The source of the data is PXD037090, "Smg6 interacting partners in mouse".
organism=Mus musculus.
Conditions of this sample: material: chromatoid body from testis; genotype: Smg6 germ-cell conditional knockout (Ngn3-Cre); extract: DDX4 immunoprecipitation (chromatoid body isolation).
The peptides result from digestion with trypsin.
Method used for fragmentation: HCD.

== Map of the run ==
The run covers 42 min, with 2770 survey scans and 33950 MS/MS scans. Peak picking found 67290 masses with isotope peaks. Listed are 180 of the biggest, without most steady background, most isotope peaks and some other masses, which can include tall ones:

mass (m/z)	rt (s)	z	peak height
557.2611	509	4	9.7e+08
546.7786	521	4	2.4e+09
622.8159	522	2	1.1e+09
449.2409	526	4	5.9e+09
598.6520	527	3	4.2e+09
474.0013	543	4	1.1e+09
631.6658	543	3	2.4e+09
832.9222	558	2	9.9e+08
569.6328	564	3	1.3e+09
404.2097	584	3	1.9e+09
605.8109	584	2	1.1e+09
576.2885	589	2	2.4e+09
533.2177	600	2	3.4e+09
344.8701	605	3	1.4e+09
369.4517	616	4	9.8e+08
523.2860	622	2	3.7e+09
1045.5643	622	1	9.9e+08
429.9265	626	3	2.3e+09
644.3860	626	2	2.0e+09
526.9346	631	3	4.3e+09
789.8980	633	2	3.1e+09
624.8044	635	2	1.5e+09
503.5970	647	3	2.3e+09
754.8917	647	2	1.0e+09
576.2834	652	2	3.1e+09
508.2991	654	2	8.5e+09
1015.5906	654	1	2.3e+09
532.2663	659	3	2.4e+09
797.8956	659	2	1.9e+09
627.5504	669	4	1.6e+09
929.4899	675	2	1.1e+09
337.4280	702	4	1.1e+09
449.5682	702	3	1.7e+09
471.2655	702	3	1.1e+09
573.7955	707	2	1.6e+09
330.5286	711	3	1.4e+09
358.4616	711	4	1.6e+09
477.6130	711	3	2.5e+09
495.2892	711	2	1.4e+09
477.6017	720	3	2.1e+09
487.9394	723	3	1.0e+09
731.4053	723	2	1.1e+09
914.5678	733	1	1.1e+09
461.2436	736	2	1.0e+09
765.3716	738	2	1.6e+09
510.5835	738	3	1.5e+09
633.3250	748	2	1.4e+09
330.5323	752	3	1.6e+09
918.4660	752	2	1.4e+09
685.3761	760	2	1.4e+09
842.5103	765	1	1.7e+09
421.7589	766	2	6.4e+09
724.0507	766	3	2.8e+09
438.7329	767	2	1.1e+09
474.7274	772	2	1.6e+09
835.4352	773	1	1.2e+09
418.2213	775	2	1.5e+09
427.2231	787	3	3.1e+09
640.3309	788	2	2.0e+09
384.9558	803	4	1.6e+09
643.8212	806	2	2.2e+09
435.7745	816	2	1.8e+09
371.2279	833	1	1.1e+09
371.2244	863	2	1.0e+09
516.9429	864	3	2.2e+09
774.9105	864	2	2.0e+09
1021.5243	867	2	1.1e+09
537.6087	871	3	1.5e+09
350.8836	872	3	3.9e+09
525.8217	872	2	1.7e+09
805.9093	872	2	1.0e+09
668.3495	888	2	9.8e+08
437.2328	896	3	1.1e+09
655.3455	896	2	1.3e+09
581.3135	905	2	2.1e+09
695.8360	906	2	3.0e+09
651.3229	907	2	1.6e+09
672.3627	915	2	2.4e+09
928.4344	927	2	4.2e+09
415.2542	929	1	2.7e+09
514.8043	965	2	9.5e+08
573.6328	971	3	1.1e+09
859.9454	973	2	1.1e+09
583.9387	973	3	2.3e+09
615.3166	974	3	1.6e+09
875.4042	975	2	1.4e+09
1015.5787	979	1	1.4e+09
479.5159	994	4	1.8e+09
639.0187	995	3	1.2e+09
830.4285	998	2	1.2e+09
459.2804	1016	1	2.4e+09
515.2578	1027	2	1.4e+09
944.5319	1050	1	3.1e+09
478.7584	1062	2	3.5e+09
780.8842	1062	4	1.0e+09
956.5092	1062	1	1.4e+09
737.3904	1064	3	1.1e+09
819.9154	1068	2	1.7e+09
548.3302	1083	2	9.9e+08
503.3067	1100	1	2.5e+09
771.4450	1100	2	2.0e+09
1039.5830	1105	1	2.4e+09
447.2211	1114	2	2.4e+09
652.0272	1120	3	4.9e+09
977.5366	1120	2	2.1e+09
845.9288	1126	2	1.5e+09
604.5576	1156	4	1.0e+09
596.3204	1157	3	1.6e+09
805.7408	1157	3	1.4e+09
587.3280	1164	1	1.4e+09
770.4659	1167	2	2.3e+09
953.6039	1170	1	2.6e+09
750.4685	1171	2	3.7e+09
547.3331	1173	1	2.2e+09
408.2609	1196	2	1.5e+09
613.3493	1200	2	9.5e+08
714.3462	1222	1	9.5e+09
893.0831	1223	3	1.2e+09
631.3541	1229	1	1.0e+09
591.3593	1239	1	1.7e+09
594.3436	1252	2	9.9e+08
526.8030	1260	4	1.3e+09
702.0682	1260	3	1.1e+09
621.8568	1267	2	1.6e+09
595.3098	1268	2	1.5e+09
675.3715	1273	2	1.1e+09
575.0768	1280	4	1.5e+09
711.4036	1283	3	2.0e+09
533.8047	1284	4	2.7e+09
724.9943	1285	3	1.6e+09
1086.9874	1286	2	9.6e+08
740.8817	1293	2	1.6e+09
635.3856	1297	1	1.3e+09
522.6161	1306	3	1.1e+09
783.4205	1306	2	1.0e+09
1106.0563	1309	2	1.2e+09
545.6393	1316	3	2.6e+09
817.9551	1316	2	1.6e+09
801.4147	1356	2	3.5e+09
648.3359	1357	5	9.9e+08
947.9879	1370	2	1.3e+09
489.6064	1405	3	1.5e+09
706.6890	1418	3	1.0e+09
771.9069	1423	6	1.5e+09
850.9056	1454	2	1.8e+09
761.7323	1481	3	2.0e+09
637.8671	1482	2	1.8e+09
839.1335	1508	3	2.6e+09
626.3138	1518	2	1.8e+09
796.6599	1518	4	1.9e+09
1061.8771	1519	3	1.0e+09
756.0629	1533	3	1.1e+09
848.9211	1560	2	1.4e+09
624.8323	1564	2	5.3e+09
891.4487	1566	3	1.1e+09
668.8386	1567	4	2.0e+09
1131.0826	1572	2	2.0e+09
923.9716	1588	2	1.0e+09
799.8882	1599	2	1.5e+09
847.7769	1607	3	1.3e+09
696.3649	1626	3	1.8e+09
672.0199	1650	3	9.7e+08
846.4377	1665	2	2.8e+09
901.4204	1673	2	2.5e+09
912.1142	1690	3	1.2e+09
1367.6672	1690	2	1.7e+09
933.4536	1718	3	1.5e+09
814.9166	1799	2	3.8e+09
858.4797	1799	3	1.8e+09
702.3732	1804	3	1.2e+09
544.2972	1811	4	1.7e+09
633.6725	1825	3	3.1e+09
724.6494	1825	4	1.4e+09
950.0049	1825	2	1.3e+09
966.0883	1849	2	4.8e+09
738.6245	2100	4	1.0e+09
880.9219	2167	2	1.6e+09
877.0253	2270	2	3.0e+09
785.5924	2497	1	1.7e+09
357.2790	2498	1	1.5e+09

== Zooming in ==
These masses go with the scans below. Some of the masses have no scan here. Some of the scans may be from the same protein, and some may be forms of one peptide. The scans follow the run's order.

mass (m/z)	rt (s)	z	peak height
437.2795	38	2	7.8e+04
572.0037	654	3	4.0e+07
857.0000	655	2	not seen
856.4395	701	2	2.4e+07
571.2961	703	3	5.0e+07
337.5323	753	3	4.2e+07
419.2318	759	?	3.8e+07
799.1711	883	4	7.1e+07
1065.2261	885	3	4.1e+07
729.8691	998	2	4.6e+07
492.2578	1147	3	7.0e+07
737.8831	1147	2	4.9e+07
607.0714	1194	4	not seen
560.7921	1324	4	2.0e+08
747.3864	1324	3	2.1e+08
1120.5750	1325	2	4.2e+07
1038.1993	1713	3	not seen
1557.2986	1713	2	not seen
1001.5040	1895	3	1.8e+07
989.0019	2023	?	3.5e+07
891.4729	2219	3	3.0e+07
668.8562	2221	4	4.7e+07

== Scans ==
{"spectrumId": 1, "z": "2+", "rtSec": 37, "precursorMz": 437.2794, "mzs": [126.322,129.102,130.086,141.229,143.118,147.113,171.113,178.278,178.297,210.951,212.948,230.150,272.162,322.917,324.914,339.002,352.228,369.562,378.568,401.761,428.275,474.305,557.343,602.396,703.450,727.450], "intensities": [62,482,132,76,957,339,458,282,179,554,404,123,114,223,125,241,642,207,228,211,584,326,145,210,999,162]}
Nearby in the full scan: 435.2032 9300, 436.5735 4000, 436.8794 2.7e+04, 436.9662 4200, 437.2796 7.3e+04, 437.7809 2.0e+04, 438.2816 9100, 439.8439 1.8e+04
Assignments: 147.113 y1+; 474.305 y4+; 602.396 y5+; 703.450 y6+; 352.228 y6++; 401.761 y7++; 171.113 b2+; 272.162 b3+; 727.450 b7+; 129.102 y1-H2O+; 130.086 y1-NH3+; 143.118 a2+; 428.275 precursor-H2O++; 230.150 TK internal
Plausible peptides: {"AVTKAQKK": 0.99}

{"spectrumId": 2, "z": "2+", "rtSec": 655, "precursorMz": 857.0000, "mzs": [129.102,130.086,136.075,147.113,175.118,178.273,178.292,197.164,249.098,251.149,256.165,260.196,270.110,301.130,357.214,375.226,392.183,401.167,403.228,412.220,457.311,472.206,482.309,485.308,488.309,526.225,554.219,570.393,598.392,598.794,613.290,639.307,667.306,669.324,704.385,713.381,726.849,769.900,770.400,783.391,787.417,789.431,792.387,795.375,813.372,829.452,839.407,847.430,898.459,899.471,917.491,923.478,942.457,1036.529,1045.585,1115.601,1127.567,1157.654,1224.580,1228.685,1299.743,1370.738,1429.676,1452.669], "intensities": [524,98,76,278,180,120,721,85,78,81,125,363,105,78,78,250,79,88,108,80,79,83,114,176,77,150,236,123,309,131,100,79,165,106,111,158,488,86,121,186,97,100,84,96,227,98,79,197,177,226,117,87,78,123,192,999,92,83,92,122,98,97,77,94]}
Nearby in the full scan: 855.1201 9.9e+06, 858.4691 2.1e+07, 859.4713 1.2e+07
Assignments: 147.113 y1+; 403.228 y4+; 704.385 y7+; 1115.601 y11+; 1228.685 y12+; 1299.743 y13+; 1370.738 y14+; 485.308 b5+; 598.392 b6+; 129.102 y1-H2O+; 130.086 y1-NH3+; 457.311 a5+; 570.393 a6+; 256.165 IAA internal; 357.214 TIAA internal; 412.220 PGKE internal
Plausible peptides: {"KTIAALPGKESTLGQAK": 0.90}

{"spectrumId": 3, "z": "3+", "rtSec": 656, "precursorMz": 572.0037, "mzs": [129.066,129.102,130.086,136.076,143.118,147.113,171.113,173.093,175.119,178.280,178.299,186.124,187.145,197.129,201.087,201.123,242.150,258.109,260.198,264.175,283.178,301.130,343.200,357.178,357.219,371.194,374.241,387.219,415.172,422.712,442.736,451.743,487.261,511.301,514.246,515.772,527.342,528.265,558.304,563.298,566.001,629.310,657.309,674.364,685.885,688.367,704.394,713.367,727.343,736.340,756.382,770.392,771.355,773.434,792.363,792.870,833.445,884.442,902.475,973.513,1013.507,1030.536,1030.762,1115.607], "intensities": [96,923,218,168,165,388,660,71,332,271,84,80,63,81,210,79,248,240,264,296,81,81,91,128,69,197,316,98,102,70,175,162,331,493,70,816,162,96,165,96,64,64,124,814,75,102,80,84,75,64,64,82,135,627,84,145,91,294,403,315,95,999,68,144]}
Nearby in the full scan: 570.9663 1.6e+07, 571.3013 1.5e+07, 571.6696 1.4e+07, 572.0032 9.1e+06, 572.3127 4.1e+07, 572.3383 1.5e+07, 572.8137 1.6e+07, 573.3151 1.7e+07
Assignments: 147.113 y1+; 704.394 y7+; 1115.607 y11+; 558.304 y11++; 685.885 y14++; 129.102 y1-H2O+; 130.086 y1-NH3+; 201.123 y2-NH3+
Plausible peptides: {"KTIAALPGKESTLGQAK at M+1": 0.80}

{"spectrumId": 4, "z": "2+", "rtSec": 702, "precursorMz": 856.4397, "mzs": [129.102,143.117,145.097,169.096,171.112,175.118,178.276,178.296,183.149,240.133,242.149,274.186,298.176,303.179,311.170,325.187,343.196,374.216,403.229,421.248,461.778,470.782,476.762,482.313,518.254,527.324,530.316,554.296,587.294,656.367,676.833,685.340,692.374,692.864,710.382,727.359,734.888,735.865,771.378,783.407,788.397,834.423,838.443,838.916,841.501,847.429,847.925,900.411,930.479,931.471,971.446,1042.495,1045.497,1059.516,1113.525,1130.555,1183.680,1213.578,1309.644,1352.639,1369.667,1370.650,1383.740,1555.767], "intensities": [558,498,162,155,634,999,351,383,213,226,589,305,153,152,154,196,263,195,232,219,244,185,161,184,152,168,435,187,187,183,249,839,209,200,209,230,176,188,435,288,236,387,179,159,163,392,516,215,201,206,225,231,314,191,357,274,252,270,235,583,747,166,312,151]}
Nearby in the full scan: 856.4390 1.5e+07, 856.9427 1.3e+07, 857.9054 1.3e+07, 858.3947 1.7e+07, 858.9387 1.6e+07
Assignments: 175.118 y1+; 374.216 y3+; 530.316 y4+; 788.397 y6+; 1059.516 y9+; 1130.555 y10+; 1369.667 y13+; 685.340 y13++; 735.865 y14++; 771.378 y15++; 171.112 b2+; 242.149 b3+; 343.196 b4+; 900.411 y7-NH3+; 971.446 y8-NH3+; 1042.495 y9-NH3+; 1113.525 y10-NH3+; 1352.639 y13-NH3+; 676.833 y13-NH3++; 727.359 y14-NH3++; 325.187 b4-H2O+; 143.117 a2+; 847.429 precursor-H2O++; 847.925 precursor-NH3++; 169.096 PA internal; 240.133 PAA internal; 311.170 PAAA internal
Plausible peptides: {"AVATPAAAAAEEERQAR": 0.99}

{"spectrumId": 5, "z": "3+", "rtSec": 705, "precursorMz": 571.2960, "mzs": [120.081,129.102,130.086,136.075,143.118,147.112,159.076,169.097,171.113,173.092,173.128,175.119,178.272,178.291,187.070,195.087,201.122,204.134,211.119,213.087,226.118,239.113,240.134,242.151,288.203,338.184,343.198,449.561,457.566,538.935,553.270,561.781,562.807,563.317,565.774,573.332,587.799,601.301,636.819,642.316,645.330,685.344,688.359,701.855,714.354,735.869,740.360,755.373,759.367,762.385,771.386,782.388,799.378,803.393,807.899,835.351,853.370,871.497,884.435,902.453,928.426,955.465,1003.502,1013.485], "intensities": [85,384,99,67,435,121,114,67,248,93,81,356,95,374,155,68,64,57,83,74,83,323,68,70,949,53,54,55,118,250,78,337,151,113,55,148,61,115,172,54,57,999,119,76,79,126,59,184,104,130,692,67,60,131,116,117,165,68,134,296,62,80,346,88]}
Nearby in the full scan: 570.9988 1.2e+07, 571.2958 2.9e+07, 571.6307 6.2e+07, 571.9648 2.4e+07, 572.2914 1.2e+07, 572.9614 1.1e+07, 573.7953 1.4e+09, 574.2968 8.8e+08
Same neutral mass as scan 4, at another charge and at about the same time. The peaks in common include scan 4's b2+, b3+, b4+, y1+, y13++, y14++ and y15++.
Assignments: 175.119 y1+; 601.301 y11++; 636.819 y12++; 685.344 y13++; 735.869 y14++; 771.386 y15++; 171.113 b2+; 242.151 b3+; 343.198 b4+; 762.385 y15-H2O++; 143.118 a2+; 240.134 PAA internal
Plausible peptides: {"AVATPAAAAAEEERQAR": 0.90}

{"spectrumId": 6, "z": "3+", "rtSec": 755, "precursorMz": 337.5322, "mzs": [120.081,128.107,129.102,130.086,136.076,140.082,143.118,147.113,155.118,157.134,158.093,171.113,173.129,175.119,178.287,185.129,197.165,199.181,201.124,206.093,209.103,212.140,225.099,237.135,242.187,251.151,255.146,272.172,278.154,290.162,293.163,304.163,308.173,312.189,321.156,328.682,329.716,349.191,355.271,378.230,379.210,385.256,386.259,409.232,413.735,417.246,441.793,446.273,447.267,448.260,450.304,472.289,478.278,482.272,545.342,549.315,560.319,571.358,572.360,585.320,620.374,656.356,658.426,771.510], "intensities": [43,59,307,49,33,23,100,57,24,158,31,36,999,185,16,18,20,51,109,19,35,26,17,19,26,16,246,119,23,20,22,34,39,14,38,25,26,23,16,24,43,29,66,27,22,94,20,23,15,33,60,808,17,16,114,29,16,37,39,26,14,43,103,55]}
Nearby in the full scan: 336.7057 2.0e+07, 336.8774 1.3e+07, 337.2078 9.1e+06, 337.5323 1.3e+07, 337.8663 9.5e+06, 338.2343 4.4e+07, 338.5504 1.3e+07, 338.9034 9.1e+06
Assignments: 147.113 y1+; 278.154 y2+; 349.191 y3+; 448.260 y4+; 585.320 y5+; 293.163 y5++; 656.356 y6+; 328.682 y6++; 413.735 y8++; 185.129 b2+; 129.102 y1-H2O+; 130.086 y1-NH3+; 157.134 a2+
Plausible peptides: {"AIGLAHVAMK": 0.90}

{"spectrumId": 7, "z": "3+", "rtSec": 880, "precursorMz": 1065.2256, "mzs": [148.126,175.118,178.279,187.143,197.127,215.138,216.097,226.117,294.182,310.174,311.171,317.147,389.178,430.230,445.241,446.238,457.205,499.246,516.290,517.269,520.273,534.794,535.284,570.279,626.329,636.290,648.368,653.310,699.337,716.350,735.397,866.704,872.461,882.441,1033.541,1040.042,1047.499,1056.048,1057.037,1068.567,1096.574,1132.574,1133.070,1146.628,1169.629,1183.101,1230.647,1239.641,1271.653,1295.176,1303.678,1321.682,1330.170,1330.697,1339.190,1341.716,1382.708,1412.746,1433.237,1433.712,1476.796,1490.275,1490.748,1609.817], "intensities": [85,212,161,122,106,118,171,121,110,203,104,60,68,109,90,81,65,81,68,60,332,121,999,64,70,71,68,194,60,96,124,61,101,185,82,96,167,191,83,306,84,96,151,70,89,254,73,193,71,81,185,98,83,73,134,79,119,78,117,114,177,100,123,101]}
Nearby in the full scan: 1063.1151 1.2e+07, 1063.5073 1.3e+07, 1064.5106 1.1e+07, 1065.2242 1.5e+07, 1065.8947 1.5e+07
Assignments: 310.174 y2+; 535.284 y4+; 648.368 y5+; 735.397 y6+; 872.461 y7+; 1068.567 y9+; 534.794 y9++; 1169.629 y10+; 1341.716 y12+; 1412.746 y13+; 1040.042 y20++; 1132.574 y22++; 1183.101 y23++; 1239.641 y24++; 1303.678 y25++; 1339.190 y26++; 1382.708 y27++; 1433.237 y28++; 1490.275 y29++; 215.138 b2+; 430.230 b4+; 517.269 b5+; 716.350 b7+; 1271.653 b12+; 1330.170 b27++; 1230.647 y24-H2O++; 1295.176 y25-NH3++; 1330.697 y26-NH3++; 197.127 b2-H2O+; 311.171 b3-H2O+; 499.246 b5-H2O+; 570.279 b6-H2O+; 699.337 b7-NH3+; 882.441 b18-H2O++; 1321.682 b27-NH3++; 1433.712 b29-H2O++; 187.143 a2+; 216.097 TN internal; 226.117 PQ internal; 389.178 PQY internal; 1133.070 y22++ isotope
Plausible peptides: {"ITNTSAQITGQRPAPASSATATPVHSIPQYK": 0.99}

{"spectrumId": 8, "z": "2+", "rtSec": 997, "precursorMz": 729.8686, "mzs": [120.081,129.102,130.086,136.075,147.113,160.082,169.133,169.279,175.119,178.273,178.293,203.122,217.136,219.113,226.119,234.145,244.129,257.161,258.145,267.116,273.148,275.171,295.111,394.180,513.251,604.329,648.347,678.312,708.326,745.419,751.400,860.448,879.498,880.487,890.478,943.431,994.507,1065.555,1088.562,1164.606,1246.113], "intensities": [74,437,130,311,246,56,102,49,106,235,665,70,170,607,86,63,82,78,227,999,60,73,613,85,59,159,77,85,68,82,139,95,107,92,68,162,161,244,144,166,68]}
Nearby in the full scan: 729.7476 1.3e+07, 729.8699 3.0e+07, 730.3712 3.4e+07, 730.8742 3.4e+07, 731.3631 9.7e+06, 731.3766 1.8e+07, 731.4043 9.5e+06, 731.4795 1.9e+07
Assignments: 147.113 y1+; 275.171 y2+; 604.329 y5+; 751.400 y6+; 879.498 y7+; 994.507 y8+; 1065.555 y9+; 1164.606 y10+; 648.347 y11++; 295.111 b2+; 394.180 b3+; 708.326 b6+; 129.102 y1-H2O+; 130.086 y1-NH3+; 257.161 y2-H2O+; 258.145 y2-NH3+; 267.116 a2+; 244.129 DK internal; 120.081 F immonium; 136.075 Y immonium
Plausible peptides: {"YMVADKFSELQK": 0.99}

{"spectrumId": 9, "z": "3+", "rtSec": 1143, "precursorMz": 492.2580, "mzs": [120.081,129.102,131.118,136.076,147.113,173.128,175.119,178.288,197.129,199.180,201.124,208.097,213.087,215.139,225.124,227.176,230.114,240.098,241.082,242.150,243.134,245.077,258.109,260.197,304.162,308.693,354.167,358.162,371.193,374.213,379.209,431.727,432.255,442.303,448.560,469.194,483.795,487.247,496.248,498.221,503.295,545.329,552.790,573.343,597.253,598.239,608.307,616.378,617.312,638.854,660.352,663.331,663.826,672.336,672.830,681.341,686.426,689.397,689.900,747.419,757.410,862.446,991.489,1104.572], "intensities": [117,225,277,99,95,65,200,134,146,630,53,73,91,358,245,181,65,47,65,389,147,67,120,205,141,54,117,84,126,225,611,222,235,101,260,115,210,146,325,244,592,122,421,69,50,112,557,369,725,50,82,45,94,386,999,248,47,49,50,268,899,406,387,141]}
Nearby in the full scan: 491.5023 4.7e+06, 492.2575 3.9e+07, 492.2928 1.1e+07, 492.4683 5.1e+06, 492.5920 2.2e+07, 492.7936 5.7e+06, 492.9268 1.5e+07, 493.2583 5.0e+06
Assignments: 175.119 y1+; 304.162 y2+; 432.255 y3+; 503.295 y4+; 616.378 y5+; 308.693 y5++; 747.419 y6+; 374.213 y6++; 862.446 y7+; 431.727 y7++; 991.489 y8+; 496.248 y8++; 1104.572 y9+; 552.790 y9++; 617.312 y10++; 681.341 y11++; 242.150 b2+; 371.193 b3+; 487.247 y8-H2O++; 608.307 y10-H2O++; 672.336 y11-H2O++; 672.830 y11-NH3++; 225.124 b2-NH3+; 354.167 b3-NH3+; 215.139 EL-CO internal; 230.114 QE-CO internal; 240.098 QE-H2O internal; 243.134 EL internal; 245.077 ED internal; 258.109 QE internal; 358.162 LED internal
Plausible peptides: {"IQELEDMLAKER": 0.99}

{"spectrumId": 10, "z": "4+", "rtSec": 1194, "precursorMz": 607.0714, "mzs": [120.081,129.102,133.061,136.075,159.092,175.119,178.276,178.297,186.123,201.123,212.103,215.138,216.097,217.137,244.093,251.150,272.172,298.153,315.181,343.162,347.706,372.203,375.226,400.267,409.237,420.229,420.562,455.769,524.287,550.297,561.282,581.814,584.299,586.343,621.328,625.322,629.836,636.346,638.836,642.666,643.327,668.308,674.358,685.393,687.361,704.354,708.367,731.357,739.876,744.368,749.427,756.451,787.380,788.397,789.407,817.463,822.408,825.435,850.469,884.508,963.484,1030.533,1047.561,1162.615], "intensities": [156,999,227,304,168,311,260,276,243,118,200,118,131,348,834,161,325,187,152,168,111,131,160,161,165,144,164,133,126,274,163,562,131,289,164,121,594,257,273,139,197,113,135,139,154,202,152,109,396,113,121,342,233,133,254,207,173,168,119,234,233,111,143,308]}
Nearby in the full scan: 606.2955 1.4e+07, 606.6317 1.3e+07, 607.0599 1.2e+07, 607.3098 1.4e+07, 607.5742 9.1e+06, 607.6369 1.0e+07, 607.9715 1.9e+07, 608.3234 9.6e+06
Assignments: 175.119 y1+; 272.172 y2+; 400.267 y3+; 586.343 y4+; 756.451 y6+; 884.508 y7+; 1047.561 y8+; 524.287 y8++; 629.836 y10++; 420.229 y10+++; 744.368 y12++; 963.484 y16++; 642.666 y16+++; 186.123 b2+; 372.203 b3+; 347.706 b6++; 825.435 b7+; 584.299 b10++; 1030.533 y8-NH3+; 621.328 y10-NH3++; 343.162 IDN internal; 668.308 PPMIDN internal; 136.075 Y immonium; 159.092 W immonium; 420.562 y10+++ isotope
Plausible peptides: {"GKWKPPMIDNPNYQGIWKPR": 0.99}
Probably mixed in: HIYFITGETKDQVANSAFVER (4+), giving 251.150 b2+; 550.297 y4+; 561.282 b4+; 708.367 y6+; 822.408 y7+

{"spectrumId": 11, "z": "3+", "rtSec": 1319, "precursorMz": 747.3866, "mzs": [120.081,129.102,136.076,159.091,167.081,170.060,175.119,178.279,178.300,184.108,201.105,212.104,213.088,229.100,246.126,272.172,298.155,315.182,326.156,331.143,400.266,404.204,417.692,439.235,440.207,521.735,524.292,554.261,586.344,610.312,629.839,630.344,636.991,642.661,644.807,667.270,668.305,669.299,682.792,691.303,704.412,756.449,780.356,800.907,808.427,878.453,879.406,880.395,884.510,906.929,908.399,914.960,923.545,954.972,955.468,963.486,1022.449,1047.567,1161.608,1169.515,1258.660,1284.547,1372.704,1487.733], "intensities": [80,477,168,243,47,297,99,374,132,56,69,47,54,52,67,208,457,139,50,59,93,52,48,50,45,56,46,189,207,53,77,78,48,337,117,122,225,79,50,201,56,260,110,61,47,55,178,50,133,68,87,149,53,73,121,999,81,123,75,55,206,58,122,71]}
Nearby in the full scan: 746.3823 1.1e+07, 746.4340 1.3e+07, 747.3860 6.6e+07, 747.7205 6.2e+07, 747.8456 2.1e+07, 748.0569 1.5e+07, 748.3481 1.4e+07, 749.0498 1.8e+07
Relative to scan 10, this peptide measures about 185.12 Da lighter. Recurring here: that scan's y4+, y6+, y7+, y8+, y8++, y10++, y16++ and y16+++.
Assignments: 175.119 y1+; 272.172 y2+; 400.266 y3+; 586.344 y4+; 756.449 y6+; 884.510 y7+; 1047.567 y8+; 524.292 y8++; 1161.608 y9+; 1258.660 y10+; 629.839 y10++; 1372.704 y11+; 1487.733 y12+; 800.907 y13++; 914.960 y15++; 610.312 y15+++; 963.486 y16++; 642.661 y16+++; 315.182 b2+; 954.972 y16-NH3++; 298.155 b2-NH3+; 184.108 NP-CO internal; 201.105 PM-CO internal; 212.104 NP internal; 229.100 PM internal; 439.235 PPMI internal; 554.261 PPMID internal; 668.305 PPMIDN internal; 136.076 Y immonium; 159.091 W immonium; 630.344 y10++ isotope; 955.468 y16-NH3++ isotope
Plausible peptides: {"WKPPMIDNPNYQGIWKPR": 0.99}

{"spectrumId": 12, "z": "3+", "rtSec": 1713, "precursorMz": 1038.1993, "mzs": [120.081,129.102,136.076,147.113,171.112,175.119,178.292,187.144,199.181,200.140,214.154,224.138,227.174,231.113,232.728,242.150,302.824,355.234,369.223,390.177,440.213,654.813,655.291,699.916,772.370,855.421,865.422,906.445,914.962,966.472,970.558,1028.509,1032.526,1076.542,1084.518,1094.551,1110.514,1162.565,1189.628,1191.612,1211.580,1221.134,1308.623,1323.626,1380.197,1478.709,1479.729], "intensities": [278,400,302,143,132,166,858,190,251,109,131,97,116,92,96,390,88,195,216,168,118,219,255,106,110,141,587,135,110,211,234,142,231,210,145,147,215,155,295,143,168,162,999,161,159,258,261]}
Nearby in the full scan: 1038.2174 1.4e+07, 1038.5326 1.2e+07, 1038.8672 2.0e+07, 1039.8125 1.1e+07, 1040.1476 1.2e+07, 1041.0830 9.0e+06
Assignments: 147.113 y1+; 655.291 y5+; 865.422 y7+; 966.472 y8+; 1110.514 y10+; 1211.580 y11+; 1308.623 y12+; 654.813 y12++; 1478.709 y14+; 227.174 b2+; 355.234 b3+; 129.102 y1-H2O+; 1191.612 y22-H2O++; 1221.134 b23-NH3++; 199.181 a2+; 1032.526 precursor-NH3+++; 171.112 LG internal; 214.154 IQ-CO internal; 242.150 IQ internal; 390.177 QFN internal; 120.081 F immonium; 136.076 Y immonium
Plausible peptides: {"IIQFNPGPDKYFTLGLPTGSTPLGC(cam)YQK": 0.90}

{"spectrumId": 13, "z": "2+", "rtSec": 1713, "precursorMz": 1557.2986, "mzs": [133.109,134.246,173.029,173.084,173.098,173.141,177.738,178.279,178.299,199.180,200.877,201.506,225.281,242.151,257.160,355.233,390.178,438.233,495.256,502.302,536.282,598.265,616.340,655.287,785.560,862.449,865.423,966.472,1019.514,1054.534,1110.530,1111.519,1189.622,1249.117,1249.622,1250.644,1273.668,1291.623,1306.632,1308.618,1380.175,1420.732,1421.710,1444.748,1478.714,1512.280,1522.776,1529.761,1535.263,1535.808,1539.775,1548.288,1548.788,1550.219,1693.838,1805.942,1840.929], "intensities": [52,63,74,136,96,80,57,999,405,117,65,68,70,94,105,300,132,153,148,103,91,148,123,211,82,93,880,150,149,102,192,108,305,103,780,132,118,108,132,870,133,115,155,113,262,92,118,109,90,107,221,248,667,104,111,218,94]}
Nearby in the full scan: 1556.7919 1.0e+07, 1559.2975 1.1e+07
Assignments: 438.233 y3+; 598.265 y4+; 655.287 y5+; 865.423 y7+; 966.472 y8+; 1110.530 y10+; 1308.618 y12+; 1421.710 y13+; 1478.714 y14+; 1249.117 y23++; 355.233 b3+; 502.302 b4+; 616.340 b5+; 1273.668 b11+; 1420.732 b12+; 257.160 y2-H2O+; 1291.623 y12-NH3+; 199.180 a2+; 1548.288 precursor-NH3++; 390.178 QFN internal; 495.256 PGPDK internal; 1249.622 y23++ isotope; 1548.788 precursor-NH3++ isotope
Plausible peptides: {"IIQFNPGPDKYFTLGLPTGSTPLGC(cam)YQK at M+1": 0.98}

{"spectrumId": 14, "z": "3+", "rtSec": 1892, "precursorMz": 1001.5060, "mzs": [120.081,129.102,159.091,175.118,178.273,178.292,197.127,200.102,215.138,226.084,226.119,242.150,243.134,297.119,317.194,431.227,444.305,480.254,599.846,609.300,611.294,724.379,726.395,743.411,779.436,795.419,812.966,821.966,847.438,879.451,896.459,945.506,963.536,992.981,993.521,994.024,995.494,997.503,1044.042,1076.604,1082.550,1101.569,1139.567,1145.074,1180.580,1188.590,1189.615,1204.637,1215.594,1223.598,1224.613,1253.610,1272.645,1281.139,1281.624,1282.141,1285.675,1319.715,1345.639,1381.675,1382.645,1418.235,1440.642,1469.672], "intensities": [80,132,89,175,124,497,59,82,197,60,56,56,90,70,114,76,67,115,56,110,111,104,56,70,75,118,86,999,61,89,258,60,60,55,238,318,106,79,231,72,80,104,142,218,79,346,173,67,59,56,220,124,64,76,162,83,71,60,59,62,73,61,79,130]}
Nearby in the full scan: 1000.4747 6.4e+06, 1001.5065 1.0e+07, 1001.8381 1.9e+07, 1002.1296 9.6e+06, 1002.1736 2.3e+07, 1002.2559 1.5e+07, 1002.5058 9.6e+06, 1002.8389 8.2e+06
Assignments: 175.118 y1+; 317.194 y3+; 480.254 y4+; 611.294 y5+; 724.379 y6+; 795.419 y7+; 896.459 y8+; 1082.550 y9+; 1139.567 y10+; 1253.610 y11+; 1382.645 y12+; 1469.672 y13+; 242.150 b3+; 779.436 b8+; 963.536 b10+; 1076.604 b11+; 879.451 y8-NH3+; 1215.594 y22-H2O++; 945.506 b10-H2O+; 995.494 precursor-H2O+++; 159.091 W immonium
Plausible peptides: {"LAGILSHSPSLLNETSENGWTALMYAAR": 0.99}

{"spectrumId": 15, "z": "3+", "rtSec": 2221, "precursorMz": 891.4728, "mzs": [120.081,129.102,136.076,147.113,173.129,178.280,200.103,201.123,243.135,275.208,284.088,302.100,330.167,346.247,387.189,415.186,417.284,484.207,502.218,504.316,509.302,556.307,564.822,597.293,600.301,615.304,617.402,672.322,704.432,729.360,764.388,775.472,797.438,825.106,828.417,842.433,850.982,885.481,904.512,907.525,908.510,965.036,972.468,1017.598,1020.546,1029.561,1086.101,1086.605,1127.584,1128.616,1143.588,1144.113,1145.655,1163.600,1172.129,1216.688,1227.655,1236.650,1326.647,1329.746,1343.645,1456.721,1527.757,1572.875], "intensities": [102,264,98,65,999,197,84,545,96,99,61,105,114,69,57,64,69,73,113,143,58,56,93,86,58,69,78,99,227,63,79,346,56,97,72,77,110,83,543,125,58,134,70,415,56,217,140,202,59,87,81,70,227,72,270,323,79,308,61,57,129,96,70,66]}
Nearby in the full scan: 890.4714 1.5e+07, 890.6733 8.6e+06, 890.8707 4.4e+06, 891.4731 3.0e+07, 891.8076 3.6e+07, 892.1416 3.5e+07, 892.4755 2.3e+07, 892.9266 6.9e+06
Assignments: 147.113 y1+; 275.208 y2+; 346.247 y3+; 417.284 y4+; 504.316 y5+; 617.402 y6+; 704.432 y7+; 775.472 y8+; 904.512 y9+; 1017.598 y10+; 509.302 y10++; 1145.655 y11+; 1216.688 y12+; 1572.875 y15+; 850.982 y16++; 907.525 y17++; 965.036 y18++; 1029.561 y19++; 1086.101 y20++; 1172.129 y22++; 1236.650 y23++; 201.123 b2+; 330.167 b3+; 387.189 b4+; 502.218 b5+; 615.304 b6+; 1343.645 b12+; 672.322 b12++; 1456.721 b13+; 1527.757 b14+; 764.388 b14++; 828.417 b15++; 129.102 y1-H2O+; 564.822 y11-NH3++; 1020.546 y19-H2O++; 1227.655 y23-H2O++; 484.207 b5-H2O+; 597.293 b6-H2O+; 173.129 a2+; 885.481 precursor-H2O+++; 200.103 AQ internal; 243.135 LE internal; 284.088 EGD-H2O internal; 302.100 EGD internal; 415.186 LEGD internal; 1086.605 y20++ isotope
Plausible peptides: {"SLEGDLEDLKDQIAQLEASLSAAKK": 0.99}

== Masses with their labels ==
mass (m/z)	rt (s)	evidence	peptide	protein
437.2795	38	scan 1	AVTKAQKK	H2bc7 (or a close relative)
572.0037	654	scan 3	KTIAALPGKESTLGQAK at M+1 (uncertain)	Hdac6, if the peptide is right
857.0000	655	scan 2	KTIAALPGKESTLGQAK	Hdac6
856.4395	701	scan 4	AVATPAAAAAEEERQAR	Slc7a5
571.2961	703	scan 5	AVATPAAAAAEEERQAR	Slc7a5
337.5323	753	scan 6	AIGLAHVAMK	Ttc27
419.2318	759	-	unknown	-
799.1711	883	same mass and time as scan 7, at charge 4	ITNTSAQITGQRPAPASSATATPVHSIPQYK	Pabpc2
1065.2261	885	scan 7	ITNTSAQITGQRPAPASSATATPVHSIPQYK	Pabpc2
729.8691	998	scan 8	YMVADKFSELQK	Ppp2r1b
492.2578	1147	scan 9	IQELEDMLAKER	Lmnb1
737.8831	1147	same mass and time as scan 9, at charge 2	IQELEDMLAKER	Lmnb1
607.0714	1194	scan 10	GKWKPPMIDNPNYQGIWKPR	Canx
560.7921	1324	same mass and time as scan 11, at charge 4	WKPPMIDNPNYQGIWKPR	Canx
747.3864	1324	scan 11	WKPPMIDNPNYQGIWKPR	Canx
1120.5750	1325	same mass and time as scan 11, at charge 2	WKPPMIDNPNYQGIWKPR	Canx
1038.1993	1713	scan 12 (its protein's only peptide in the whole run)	IIQFNPGPDKYFTLGLPTGSTPLGC(cam)YQK	Gnpda1 (rests on one peptide)
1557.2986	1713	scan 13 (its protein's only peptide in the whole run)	IIQFNPGPDKYFTLGLPTGSTPLGC(cam)YQK at M+1	Gnpda1 (rests on one peptide)
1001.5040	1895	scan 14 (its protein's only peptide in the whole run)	LAGILSHSPSLLNETSENGWTALMYAAR	Nudt12 (rests on one peptide)
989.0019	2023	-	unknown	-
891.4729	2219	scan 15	SLEGDLEDLKDQIAQLEASLSAAKK	Lmnb1
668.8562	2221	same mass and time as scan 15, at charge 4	SLEGDLEDLKDQIAQLEASLSAAKK	Lmnb1

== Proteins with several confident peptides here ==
- Scans 9 and 15: 2 peptides of Lamin-B1 (Lmnb1, P14733). These scans cover residues 159-183 and 322-333 of its 588 residues.
- Scans 10 and 11: 2 peptides of Calnexin (Canx, P35564). These scans cover residues 382-401 of its 591 residues.